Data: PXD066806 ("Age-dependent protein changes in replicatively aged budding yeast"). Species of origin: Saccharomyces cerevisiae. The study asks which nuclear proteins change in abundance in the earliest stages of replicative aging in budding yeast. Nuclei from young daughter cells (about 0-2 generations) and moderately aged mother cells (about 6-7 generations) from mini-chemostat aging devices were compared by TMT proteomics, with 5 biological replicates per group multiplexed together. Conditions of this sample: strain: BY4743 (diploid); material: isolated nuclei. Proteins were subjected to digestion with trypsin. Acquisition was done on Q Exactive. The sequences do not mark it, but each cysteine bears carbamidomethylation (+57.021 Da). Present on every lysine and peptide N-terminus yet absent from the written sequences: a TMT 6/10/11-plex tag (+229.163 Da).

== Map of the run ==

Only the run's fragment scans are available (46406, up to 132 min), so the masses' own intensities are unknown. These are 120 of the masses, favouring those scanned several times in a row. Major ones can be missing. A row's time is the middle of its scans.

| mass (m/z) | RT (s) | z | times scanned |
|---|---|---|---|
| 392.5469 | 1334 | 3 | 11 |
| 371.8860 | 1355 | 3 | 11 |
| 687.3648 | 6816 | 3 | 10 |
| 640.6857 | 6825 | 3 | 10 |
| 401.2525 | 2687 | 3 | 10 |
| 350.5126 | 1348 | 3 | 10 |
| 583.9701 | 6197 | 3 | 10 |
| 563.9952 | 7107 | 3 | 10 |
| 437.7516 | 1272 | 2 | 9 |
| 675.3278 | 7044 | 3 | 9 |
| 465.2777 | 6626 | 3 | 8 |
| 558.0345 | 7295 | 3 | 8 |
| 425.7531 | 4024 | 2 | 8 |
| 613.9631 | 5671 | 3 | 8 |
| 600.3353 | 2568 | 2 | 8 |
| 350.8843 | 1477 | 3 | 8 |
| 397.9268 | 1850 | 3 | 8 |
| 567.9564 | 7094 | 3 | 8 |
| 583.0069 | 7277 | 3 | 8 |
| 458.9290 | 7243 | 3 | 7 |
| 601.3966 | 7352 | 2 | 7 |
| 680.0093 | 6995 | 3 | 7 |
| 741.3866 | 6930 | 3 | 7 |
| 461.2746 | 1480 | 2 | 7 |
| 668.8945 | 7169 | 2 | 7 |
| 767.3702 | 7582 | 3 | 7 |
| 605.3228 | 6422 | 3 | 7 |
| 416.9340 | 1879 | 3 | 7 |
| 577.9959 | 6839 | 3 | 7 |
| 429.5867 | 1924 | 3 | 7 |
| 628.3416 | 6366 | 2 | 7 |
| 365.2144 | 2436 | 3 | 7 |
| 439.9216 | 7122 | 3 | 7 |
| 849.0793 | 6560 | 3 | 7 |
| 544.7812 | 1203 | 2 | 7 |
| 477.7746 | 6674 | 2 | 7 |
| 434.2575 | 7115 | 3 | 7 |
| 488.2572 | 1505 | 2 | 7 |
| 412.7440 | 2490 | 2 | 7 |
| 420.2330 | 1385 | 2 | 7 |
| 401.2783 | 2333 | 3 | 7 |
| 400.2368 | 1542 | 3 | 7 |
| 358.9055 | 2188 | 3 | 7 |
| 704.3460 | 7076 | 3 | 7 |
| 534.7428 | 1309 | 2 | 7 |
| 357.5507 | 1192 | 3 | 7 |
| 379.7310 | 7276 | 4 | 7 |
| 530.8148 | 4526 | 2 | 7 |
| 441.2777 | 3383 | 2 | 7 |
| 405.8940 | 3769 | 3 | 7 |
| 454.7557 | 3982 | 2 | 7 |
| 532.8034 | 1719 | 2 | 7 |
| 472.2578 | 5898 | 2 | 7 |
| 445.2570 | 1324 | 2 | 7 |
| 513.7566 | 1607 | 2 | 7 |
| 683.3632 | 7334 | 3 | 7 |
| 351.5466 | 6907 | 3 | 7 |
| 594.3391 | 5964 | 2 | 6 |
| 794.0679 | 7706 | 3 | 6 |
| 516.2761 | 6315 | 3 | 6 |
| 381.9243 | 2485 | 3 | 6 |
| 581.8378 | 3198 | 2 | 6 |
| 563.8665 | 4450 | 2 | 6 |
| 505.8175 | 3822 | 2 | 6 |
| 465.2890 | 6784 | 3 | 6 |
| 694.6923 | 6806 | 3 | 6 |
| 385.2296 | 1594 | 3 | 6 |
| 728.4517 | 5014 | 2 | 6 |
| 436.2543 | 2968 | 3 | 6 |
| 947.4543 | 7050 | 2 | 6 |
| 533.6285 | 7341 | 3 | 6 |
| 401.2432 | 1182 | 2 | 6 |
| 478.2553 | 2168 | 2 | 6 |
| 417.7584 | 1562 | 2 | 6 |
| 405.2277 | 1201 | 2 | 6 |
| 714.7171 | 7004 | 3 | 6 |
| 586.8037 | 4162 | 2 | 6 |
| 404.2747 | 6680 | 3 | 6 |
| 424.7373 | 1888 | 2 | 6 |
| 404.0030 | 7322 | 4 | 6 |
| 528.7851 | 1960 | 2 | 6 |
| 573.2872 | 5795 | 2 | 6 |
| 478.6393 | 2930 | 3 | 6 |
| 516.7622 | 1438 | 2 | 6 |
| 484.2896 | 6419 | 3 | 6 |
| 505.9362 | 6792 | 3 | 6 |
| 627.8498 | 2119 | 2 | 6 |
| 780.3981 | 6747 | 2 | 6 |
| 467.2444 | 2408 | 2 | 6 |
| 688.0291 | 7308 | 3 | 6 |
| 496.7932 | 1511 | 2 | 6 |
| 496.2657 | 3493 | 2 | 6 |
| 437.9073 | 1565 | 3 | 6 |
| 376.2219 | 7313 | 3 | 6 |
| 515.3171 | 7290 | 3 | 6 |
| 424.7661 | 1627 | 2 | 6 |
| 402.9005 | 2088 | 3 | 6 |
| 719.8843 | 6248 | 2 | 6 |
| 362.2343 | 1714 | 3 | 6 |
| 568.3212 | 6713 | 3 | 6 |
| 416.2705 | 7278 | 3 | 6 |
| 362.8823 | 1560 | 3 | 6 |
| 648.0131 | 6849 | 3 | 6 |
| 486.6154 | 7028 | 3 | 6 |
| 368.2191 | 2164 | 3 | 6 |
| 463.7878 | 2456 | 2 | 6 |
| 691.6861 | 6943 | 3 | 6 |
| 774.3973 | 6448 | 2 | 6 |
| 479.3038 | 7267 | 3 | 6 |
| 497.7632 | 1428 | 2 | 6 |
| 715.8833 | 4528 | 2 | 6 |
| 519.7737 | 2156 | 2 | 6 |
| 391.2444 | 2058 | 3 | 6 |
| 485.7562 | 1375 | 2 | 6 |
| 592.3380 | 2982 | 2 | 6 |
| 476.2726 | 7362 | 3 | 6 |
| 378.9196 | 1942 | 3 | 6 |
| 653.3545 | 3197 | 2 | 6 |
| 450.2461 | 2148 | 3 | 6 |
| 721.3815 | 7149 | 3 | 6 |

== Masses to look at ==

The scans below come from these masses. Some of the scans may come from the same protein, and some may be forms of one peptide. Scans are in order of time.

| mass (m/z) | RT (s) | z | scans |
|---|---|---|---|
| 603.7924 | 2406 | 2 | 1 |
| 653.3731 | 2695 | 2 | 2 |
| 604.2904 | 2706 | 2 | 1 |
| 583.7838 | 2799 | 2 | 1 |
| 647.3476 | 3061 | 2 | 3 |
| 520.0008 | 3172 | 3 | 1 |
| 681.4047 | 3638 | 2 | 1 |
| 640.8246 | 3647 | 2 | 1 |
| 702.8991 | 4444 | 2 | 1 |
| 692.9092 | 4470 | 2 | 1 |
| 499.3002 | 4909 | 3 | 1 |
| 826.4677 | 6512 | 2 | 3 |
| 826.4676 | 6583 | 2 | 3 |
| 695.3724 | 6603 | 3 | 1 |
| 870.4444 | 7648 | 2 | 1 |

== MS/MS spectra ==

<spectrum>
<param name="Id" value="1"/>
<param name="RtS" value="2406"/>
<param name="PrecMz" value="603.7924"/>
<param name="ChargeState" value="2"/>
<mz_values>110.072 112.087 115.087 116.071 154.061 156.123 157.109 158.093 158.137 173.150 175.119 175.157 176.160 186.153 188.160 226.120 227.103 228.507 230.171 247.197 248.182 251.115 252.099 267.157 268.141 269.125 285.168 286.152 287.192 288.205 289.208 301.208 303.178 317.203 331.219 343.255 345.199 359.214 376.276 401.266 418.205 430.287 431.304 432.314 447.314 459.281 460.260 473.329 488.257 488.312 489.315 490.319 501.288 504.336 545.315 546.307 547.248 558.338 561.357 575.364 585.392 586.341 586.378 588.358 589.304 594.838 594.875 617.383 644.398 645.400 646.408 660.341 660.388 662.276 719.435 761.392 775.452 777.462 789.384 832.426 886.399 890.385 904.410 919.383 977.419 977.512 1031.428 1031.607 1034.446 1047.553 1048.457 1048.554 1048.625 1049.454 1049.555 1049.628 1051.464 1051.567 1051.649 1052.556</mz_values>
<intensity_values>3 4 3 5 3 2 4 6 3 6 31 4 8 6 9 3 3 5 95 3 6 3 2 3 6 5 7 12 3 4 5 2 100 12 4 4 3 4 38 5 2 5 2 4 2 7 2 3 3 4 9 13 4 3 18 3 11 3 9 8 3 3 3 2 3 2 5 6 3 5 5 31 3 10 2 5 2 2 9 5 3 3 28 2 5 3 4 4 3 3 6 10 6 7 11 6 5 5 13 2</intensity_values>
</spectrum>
Ions assigned:
175.119 y1
303.178 y2
418.205 y3
547.248 y4
662.276 y5
890.385 y7
317.203 b1
430.287 b2
545.315 b3
660.341 b4
789.384 b5
904.410 b6
157.109 y1-H2O
158.093 y1-NH3
285.168 y2-H2O
286.152 y2-NH3
886.399 b6-H2O
289.208 a1
761.392 a5
112.087 Imm-R-NH3
230.171 tag ion
Leading candidate: SLDDEDQR (prob. 0.99)
Protein: eIF-2-alpha kinase activator GCN1 (GCN1, P33892)

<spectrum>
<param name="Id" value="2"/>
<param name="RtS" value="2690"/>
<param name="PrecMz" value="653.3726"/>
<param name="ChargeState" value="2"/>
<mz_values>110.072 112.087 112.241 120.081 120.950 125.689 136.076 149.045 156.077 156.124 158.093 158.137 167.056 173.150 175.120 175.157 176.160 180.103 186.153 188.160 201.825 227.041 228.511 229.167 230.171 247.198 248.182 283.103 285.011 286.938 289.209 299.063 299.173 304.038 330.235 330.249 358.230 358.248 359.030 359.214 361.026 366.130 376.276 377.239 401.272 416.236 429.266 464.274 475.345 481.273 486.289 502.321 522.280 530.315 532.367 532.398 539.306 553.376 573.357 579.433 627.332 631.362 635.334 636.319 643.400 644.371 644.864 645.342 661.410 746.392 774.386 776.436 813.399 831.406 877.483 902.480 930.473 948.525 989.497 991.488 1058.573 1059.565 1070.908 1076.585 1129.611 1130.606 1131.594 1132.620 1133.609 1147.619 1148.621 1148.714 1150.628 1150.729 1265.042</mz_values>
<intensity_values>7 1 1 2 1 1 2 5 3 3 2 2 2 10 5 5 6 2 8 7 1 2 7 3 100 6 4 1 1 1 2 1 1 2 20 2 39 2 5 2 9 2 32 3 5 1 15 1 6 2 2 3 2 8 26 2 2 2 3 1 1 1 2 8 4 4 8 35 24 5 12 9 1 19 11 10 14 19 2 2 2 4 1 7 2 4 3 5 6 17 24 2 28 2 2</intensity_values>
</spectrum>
Ions assigned:
376.276 y1
475.345 y2
532.367 y3
661.410 y4
776.436 y5
877.483 y6
948.525 y7
358.230 b1
429.266 b2
530.315 b3
645.342 b4
774.386 b5
831.406 b6
930.473 b7
643.400 y4-H2O
627.332 b4-H2O
813.399 b6-H2O
330.235 a1
401.272 a2
502.321 a3
746.392 a5
902.480 a7
644.371 parent-H2O(2+)
644.864 parent-NH3(2+)
230.171 tag ion
Leading candidate: QATDEGVK (prob. 0.99)
Protein: eIF-2-alpha kinase activator GCN1 (GCN1, P33892)

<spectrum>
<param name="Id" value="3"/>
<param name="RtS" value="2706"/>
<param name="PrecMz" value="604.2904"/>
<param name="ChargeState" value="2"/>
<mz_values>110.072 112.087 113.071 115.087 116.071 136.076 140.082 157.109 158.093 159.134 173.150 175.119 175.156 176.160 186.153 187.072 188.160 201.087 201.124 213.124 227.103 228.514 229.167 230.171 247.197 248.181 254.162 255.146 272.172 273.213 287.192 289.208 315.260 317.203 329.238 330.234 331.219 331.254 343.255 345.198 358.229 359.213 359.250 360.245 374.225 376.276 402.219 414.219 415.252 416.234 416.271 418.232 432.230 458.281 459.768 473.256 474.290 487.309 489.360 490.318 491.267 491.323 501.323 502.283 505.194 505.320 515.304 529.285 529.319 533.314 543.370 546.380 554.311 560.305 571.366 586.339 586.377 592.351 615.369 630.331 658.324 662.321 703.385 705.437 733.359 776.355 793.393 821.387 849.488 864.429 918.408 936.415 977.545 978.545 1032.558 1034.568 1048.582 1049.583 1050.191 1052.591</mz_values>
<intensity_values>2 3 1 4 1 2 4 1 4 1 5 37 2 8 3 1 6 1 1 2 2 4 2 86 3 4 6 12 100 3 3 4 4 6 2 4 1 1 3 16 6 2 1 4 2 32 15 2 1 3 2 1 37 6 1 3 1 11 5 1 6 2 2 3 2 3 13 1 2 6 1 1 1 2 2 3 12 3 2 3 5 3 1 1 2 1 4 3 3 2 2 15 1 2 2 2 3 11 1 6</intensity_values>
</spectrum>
Ions assigned:
175.119 y1
272.172 y2
776.355 y6
317.203 b1
432.230 b2
529.285 b3
658.324 b4
821.387 b5
936.415 b6
157.109 y1-H2O
158.093 y1-NH3
254.162 y2-H2O
255.146 y2-NH3
414.219 b2-H2O
918.408 b6-H2O
289.208 a1
630.331 a4
793.393 a5
505.194 internal-DPEY
112.087 Imm-R-NH3
136.076 Imm-Y
230.171 tag ion
Leading candidate: SDPEYDPR (prob. 0.90)
Protein: DNA mismatch repair protein MSH6 (MSH6, Q03834)

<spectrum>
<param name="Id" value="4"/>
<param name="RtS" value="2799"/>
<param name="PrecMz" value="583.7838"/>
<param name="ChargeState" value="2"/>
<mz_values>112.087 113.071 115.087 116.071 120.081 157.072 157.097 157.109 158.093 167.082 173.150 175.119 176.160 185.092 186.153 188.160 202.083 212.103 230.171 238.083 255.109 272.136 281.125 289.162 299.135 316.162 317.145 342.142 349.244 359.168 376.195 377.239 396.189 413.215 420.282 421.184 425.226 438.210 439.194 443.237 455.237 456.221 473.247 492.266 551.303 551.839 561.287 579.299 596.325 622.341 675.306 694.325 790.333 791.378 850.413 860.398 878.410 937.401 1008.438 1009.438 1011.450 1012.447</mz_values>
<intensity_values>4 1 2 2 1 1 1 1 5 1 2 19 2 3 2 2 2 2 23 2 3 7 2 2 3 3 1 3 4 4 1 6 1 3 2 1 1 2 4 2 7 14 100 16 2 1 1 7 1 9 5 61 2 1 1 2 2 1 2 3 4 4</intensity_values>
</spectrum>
Ions assigned:
175.119 y1
289.162 y2
376.195 y3
473.247 y4
675.306 y6
790.333 y7
377.239 b1
492.266 b2
579.299 b3
694.325 b4
791.378 b5
878.410 b6
157.109 y1-H2O
158.093 y1-NH3
272.136 y2-NH3
359.168 y3-NH3
455.237 y4-H2O
456.221 y4-NH3
561.287 b3-H2O
860.398 b6-H2O
349.244 a1
551.303 a3
850.413 a6
157.097 internal-PS-CO
167.082 internal-PS-H2O
185.092 internal-PS
202.083 internal-SN
281.125 internal-PSN-H2O
299.135 internal-PSN
112.087 Imm-R-NH3
120.081 Imm-F
230.171 tag ion
Leading candidate: FDSDPSNR (prob. 0.99)
Protein: eIF-2-alpha kinase activator GCN1 (GCN1, P33892)

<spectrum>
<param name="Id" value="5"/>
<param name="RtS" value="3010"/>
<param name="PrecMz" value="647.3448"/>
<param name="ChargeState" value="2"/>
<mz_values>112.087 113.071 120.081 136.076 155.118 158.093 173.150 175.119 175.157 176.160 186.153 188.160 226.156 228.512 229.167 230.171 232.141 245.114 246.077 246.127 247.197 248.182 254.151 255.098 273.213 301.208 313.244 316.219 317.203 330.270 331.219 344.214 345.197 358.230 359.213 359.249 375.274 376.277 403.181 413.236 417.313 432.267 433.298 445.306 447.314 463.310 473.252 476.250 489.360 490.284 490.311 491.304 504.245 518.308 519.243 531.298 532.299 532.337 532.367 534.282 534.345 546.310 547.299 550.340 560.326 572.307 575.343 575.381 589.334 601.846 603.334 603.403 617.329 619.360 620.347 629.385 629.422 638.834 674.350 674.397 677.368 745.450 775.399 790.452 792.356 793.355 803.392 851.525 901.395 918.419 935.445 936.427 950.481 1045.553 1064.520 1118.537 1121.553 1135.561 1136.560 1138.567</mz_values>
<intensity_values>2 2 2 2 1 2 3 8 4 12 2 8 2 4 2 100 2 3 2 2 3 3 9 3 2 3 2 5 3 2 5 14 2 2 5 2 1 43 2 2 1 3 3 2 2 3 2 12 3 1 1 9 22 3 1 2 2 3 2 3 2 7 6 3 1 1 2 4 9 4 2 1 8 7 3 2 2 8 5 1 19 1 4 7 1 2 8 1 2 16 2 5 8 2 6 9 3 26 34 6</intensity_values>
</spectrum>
Ions assigned:
376.277 y1
491.304 y2
620.347 y3
677.368 y4
790.452 y5
950.481 y6
344.214 b1
504.245 b2
617.329 b3
674.350 b4
803.392 b5
918.419 b6
359.249 y1-NH3
901.395 b6-NH3
316.219 a1
476.250 a2
589.334 a3
775.399 a5
638.834 parent-NH3(2+)
230.171 tag ion
Leading candidate: NCIGEDK (prob. 0.99)
Protein: Homocysteine S-methyltransferase 2 (SAM4, Q08985)

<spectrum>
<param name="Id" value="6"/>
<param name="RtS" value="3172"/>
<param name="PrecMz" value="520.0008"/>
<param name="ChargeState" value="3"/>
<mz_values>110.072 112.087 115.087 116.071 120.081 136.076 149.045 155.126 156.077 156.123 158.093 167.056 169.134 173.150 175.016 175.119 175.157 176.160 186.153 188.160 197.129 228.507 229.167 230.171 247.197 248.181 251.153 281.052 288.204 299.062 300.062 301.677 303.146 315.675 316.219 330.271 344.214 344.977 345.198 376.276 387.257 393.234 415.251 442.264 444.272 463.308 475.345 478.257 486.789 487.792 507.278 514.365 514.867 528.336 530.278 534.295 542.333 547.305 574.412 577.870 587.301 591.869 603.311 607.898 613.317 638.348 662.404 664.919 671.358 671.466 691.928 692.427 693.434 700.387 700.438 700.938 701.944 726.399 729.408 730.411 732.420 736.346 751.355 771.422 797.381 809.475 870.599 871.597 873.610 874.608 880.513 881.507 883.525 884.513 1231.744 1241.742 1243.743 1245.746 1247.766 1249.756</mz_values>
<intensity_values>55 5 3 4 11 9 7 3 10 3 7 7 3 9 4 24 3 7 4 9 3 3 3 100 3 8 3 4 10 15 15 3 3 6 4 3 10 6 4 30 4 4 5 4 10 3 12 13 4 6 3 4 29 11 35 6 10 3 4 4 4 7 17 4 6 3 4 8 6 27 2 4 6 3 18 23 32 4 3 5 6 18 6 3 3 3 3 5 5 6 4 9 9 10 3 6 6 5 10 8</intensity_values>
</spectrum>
Ions assigned:
376.276 y1
475.345 y2
574.412 y3
671.466 y4
514.867 y5(2+)
607.898 y7(2+)
344.214 b1
415.251 b2
530.278 b3
444.272 b4(2+)
542.333 b6(2+)
591.869 b7(2+)
316.219 a1
387.257 a2
230.171 tag ion
Leading candidate: NADKPVVK (prob. 0.99)
Protein: eIF-2-alpha kinase activator GCN1 (GCN1, P33892)

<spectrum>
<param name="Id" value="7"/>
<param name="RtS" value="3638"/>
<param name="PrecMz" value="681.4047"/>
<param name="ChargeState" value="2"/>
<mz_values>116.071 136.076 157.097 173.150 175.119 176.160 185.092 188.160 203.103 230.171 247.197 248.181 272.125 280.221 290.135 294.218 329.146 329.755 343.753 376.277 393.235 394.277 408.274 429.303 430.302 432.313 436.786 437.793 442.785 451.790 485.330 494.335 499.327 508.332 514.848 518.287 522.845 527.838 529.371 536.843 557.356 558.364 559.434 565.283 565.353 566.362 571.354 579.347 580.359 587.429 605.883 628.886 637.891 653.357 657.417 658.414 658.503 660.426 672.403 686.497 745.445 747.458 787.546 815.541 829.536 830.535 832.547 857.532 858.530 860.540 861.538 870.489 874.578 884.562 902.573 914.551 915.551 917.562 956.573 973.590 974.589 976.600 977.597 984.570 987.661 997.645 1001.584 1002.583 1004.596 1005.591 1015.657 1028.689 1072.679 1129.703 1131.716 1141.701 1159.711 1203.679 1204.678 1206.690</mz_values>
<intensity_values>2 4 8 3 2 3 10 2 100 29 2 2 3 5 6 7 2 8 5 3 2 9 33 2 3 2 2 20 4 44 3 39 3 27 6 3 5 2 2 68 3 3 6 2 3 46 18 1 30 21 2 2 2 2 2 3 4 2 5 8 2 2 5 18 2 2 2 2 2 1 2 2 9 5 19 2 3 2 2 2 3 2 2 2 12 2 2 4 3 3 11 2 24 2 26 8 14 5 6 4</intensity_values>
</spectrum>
Ions assigned:
203.103 y2
290.135 y3
587.429 b1
686.497 b2
815.541 b3
902.573 b4
451.790 b4(2+)
1015.657 b5
508.332 b5(2+)
1072.679 b6
536.843 b6(2+)
1159.711 b7
580.359 b7(2+)
628.886 b8(2+)
185.092 y2-H2O
272.125 y3-H2O
329.146 y4-H2O
884.562 b4-H2O
442.785 b4-H2O(2+)
997.645 b5-H2O
499.327 b5-H2O(2+)
527.838 b6-H2O(2+)
1141.701 b7-H2O
571.354 b7-H2O(2+)
559.434 a1
658.503 a2
787.546 a3
874.578 a4
987.661 a5
1131.716 a7
672.403 parent-H2O(2+)
230.171 tag ion
Leading candidate: KVESLGSPS (prob. 0.99)
Protein: Peptidyl-prolyl cis-trans isomerase (CPR1, P14832)

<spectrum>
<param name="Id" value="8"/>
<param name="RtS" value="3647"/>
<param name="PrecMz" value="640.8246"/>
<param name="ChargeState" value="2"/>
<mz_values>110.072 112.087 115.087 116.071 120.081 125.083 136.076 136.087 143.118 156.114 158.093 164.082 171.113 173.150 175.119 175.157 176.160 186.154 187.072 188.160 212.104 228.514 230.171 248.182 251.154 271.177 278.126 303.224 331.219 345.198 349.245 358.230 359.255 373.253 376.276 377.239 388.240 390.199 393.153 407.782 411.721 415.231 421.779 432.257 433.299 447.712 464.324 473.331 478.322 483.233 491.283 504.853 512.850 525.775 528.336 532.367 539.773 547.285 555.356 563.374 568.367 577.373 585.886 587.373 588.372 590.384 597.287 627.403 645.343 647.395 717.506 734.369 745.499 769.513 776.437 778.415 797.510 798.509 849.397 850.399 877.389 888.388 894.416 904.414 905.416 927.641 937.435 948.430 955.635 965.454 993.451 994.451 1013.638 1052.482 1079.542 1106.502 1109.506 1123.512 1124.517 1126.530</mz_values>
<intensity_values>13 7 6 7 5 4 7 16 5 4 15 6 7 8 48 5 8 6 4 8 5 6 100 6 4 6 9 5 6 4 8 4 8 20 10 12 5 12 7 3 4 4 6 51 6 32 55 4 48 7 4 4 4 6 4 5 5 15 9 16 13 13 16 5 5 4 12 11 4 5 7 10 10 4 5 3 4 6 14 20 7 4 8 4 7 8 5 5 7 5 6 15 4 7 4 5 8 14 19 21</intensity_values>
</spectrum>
Ions assigned:
175.119 y1
432.257 y4
547.285 y5
904.414 y8
377.239 b1
491.283 b2
734.369 b4
849.397 b5
993.451 b7
158.093 y1-NH3
271.177 y2-NH3
415.231 y4-NH3
349.245 a1
965.454 a7
112.087 Imm-R-NH3
120.081 Imm-F
230.171 tag ion
Leading candidate: FNQDDSGLR (prob. 0.99)
Protein: eIF-2-alpha kinase activator GCN1 (GCN1, P33892)

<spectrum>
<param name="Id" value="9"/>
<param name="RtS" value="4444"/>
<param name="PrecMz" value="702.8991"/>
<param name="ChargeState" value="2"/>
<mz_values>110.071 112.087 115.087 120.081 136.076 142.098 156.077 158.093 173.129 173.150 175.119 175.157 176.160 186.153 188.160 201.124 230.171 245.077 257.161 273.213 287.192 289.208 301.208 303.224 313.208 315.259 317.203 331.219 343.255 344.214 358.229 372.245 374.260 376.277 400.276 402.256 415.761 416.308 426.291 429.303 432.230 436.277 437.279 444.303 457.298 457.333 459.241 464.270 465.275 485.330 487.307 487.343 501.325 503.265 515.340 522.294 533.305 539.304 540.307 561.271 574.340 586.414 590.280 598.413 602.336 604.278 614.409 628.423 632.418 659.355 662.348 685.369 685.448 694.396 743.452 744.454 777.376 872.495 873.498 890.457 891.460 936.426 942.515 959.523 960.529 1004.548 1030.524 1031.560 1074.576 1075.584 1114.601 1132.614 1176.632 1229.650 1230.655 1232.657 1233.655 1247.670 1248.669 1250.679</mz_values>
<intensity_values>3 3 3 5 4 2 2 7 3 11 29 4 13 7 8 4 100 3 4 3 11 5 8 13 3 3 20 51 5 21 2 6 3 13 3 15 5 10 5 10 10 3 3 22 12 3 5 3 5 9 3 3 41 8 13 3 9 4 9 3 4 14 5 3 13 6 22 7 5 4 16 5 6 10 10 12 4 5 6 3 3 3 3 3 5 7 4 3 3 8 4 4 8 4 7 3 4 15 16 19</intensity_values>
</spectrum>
Ions assigned:
175.119 y1
533.305 y5
662.348 y6
777.376 y7
890.457 y8
1074.576 y10
331.219 b1
402.256 b2
515.340 b3
628.423 b4
743.452 b5
872.495 b6
959.523 b7
158.093 y1-NH3
257.161 y2-NH3
303.224 a1
374.260 a2
487.343 a3
112.087 Imm-R-NH3
230.171 tag ion
891.460 y8+i
Leading candidate: TALIDESATVR (prob. 0.99)
Protein: eIF-2-alpha kinase activator GCN1 (GCN1, P33892)

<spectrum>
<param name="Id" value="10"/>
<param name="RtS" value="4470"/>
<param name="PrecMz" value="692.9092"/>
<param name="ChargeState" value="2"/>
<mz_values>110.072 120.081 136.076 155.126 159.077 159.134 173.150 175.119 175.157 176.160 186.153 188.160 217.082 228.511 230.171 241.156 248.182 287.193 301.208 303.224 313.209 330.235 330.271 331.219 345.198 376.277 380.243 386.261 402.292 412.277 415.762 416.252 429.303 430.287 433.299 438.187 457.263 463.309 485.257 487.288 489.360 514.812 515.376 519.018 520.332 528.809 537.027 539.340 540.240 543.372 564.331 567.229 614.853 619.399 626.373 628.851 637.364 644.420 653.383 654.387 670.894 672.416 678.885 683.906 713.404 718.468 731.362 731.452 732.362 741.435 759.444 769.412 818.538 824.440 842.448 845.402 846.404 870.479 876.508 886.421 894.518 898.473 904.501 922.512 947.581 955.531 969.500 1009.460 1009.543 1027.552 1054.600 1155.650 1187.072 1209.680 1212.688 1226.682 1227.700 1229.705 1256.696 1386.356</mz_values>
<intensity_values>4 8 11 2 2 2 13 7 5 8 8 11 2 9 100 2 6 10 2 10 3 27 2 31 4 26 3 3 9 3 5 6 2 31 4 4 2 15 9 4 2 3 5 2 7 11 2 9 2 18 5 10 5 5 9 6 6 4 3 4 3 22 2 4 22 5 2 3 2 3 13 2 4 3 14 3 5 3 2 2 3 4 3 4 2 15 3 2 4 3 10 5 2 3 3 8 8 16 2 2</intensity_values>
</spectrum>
Ions assigned:
376.277 y1
463.309 y2
626.373 y3
713.404 y4
842.448 y5
955.531 y6
1054.600 y7
331.219 b1
430.287 b2
543.372 b3
672.416 b4
759.444 b5
922.512 b6
1009.543 b7
824.440 y5-H2O
412.277 b2-H2O
741.435 b5-H2O
904.501 b6-H2O
303.224 a1
402.292 a2
515.376 a3
644.420 a4
731.452 a5
894.518 a6
683.906 parent-H2O(2+)
136.076 Imm-Y
230.171 tag ion
Leading candidate: TVLESYSK (prob. 0.99)
Protein: eIF-2-alpha kinase activator GCN1 (GCN1, P33892)

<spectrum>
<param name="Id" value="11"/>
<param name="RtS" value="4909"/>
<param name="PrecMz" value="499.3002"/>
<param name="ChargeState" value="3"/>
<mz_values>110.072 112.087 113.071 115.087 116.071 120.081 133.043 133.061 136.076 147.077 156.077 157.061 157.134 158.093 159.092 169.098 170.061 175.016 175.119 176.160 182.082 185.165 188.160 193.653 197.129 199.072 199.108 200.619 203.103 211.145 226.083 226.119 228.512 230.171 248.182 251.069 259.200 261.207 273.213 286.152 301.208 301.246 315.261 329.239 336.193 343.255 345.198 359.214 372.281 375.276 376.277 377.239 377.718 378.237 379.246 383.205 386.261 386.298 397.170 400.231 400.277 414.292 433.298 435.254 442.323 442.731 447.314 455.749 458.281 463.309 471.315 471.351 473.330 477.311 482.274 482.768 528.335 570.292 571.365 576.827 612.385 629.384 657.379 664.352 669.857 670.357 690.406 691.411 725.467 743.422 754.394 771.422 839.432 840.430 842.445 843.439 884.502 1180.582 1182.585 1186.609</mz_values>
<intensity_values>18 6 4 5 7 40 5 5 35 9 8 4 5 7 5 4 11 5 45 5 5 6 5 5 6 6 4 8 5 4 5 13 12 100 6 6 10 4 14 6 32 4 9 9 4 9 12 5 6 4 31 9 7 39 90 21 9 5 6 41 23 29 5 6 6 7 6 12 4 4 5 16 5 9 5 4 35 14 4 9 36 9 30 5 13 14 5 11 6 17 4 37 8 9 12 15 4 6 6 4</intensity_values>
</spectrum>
Ions assigned:
175.119 y1
400.231 y3
200.619 y3(2+)
612.385 y5
725.467 y6
301.208 b1
414.292 b2
528.335 b3
657.379 b4
771.422 b5
884.502 b6
158.093 y1-NH3
286.152 y2-NH3
383.205 y3-NH3
482.274 y4-NH3
754.394 b5-NH3
273.213 a1
386.298 a2
629.384 a4
743.422 a5
112.087 Imm-R-NH3
230.171 tag ion
Leading candidate: AINENIIVPQR (prob. 0.99)
Protein: DNA mismatch repair protein MSH6 (MSH6, Q03834)

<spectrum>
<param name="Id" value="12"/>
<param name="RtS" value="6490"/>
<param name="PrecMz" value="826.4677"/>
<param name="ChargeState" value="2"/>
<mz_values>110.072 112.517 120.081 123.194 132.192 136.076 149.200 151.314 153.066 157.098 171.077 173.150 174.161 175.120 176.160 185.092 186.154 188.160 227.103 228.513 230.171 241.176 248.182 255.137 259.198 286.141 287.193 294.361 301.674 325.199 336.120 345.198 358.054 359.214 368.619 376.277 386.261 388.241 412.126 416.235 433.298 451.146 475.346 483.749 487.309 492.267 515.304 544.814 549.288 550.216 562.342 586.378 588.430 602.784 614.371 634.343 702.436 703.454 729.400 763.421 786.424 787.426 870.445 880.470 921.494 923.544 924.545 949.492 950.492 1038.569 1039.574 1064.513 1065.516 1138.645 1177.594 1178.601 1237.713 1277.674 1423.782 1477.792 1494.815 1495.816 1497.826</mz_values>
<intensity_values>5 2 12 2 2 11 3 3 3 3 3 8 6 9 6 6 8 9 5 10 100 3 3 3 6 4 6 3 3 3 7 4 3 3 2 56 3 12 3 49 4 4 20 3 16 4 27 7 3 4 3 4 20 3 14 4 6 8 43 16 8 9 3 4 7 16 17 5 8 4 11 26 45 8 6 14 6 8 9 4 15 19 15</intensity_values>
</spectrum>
Ions assigned:
376.277 y1
475.346 y2
588.430 y3
703.454 y4
923.544 y6
1038.569 y7
287.193 b1
416.235 b2
515.304 b3
614.371 b4
729.400 b5
786.424 b6
949.492 b7
1064.513 b8
1177.594 b9
259.198 a1
388.241 a2
487.309 a3
586.378 a4
921.494 a7
336.120 internal-DGY
451.146 internal-DGYD
136.076 Imm-Y
230.171 tag ion
924.545 y6+i
Leading candidate: GEVVDGYDIVK (prob. 0.99)
Protein: Peptidyl-prolyl cis-trans isomerase (CPR1, P14832)

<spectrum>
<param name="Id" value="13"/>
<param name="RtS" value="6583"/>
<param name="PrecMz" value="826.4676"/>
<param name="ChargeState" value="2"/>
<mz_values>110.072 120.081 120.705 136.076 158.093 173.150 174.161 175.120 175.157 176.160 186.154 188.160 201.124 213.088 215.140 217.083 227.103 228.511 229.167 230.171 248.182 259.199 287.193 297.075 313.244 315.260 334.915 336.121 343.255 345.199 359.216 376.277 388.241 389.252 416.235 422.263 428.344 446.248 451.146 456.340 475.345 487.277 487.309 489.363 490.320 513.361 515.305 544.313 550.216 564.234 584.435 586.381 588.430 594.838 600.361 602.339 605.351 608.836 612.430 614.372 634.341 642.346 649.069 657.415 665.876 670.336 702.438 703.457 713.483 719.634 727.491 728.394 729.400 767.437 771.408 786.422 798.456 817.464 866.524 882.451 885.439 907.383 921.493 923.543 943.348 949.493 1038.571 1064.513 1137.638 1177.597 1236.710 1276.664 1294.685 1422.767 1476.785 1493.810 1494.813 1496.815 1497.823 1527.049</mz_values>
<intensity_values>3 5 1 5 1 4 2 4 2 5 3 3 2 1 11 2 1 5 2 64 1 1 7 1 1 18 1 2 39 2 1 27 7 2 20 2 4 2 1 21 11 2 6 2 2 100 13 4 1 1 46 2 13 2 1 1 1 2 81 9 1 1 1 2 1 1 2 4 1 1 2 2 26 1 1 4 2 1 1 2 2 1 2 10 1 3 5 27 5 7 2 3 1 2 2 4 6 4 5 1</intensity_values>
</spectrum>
The same precursor as scan 12, but 2 min later. The peaks in common include scan 12's b8, b9, y1, y2, y3, y4, y6 and y7.
Ions assigned:
376.277 y1
475.345 y2
588.430 y3
703.457 y4
866.524 y5
923.543 y6
1038.571 y7
1137.638 y8
1236.710 y9
287.193 b1
416.235 b2
515.305 b3
614.372 b4
729.400 b5
786.422 b6
949.493 b7
1064.513 b8
1177.597 b9
1276.664 b10
259.199 a1
388.241 a2
487.309 a3
586.381 a4
921.493 a7
817.464 parent-H2O(2+)
336.121 internal-DGY
451.146 internal-DGYD
136.076 Imm-Y
230.171 tag ion
Leading candidate: GEVVDGYDIVK (prob. 0.99)
Protein: Peptidyl-prolyl cis-trans isomerase (CPR1, P14832)

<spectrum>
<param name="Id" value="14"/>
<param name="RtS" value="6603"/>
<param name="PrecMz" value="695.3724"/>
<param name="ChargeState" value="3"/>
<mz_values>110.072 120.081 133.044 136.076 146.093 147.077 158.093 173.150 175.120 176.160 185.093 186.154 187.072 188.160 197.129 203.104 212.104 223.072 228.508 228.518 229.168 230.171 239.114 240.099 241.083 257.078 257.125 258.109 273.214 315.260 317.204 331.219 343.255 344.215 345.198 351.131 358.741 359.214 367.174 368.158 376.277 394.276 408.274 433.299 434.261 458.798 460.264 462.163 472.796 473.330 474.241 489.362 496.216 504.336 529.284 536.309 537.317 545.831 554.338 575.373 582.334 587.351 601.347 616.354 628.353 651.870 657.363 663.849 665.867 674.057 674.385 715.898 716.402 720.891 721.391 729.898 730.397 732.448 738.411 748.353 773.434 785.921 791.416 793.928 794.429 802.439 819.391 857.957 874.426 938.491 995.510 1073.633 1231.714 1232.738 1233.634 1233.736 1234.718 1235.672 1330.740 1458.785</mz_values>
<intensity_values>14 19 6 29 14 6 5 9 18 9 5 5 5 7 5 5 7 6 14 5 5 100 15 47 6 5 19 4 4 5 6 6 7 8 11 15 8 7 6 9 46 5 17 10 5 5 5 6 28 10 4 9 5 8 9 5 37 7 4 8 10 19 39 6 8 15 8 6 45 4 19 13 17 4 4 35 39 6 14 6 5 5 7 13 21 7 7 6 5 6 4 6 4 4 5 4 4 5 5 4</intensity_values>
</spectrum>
Ions assigned:
376.277 y1
433.299 y2
504.336 y3
575.373 y4
317.204 b1
529.284 b3
628.353 b4
791.416 b5
938.491 b6
995.510 b7
536.309 y9-H2O(2+)
120.081 Imm-F
136.076 Imm-Y
230.171 tag ion
Leading candidate: SPDVYFGENGTIAAGK (prob. 0.90)
Protein: eIF-2-alpha kinase activator GCN1 (GCN1, P33892)

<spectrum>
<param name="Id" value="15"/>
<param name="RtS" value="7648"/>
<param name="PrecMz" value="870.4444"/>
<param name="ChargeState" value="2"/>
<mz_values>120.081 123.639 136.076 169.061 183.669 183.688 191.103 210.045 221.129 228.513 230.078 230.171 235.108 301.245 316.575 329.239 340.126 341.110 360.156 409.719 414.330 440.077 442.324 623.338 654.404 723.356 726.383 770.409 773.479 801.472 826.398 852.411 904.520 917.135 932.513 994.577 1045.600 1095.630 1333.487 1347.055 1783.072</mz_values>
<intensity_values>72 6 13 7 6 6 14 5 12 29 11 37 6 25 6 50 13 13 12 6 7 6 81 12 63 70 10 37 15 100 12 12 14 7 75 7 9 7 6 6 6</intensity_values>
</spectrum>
Ions assigned:
191.103 y2
329.239 b1
442.324 b2
654.404 b4
801.472 b5
932.513 b6
1045.600 b7
301.245 a1
414.330 a2
773.479 a5
904.520 a6
230.078 internal-GGD
360.156 internal-PDF
120.081 Imm-F
230.171 tag ion
Leading candidate: VIPDFMLQGGDFTA (prob. 0.99)
Protein: Peptidyl-prolyl cis-trans isomerase (CPR1, P14832)

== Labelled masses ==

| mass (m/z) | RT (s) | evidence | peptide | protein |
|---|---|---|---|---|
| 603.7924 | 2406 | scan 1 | SLDDEDQR | GCN1 |
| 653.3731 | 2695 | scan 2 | QATDEGVK | GCN1 |
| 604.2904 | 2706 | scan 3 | SDPEYDPR | MSH6 |
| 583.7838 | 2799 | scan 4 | FDSDPSNR | GCN1 |
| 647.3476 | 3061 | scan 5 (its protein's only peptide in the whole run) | NCIGEDK | SAM4 (rests on one peptide) |
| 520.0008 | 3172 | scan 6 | NADKPVVK | GCN1 |
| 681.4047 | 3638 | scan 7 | KVESLGSPS | CPR1 |
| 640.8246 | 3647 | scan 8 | FNQDDSGLR | GCN1 |
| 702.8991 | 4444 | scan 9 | TALIDESATVR | GCN1 |
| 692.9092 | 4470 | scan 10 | TVLESYSK | GCN1 |
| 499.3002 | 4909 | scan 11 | AINENIIVPQR | MSH6 |
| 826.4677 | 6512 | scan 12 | GEVVDGYDIVK | CPR1 |
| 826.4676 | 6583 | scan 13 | GEVVDGYDIVK | CPR1 |
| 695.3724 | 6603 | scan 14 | SPDVYFGENGTIAAGK | GCN1 |
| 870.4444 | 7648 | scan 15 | VIPDFMLQGGDFTA | CPR1 |

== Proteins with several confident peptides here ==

- Scans 1, 2, 4, 6, 8, 9, 10 and 14: 8 peptides of eIF-2-alpha kinase activator GCN1 (GCN1, P33892). These scans cover residues 203-210, 955-962, 1079-1086, 1112-1120, 1958-1968, 2150-2157, 2342-2349 and 2465-2480 of its 2672 residues.
- Scans 3 and 11: 2 peptides of DNA mismatch repair protein MSH6 (MSH6, Q03834). These scans cover residues 292-299 and 769-779 of its 1242 residues.
- Scans 7, 12, 13 and 15: 3 peptides of Peptidyl-prolyl cis-trans isomerase (CPR1, P14832). These scans cover residues 54-67 and 128-147 of its 162 residues.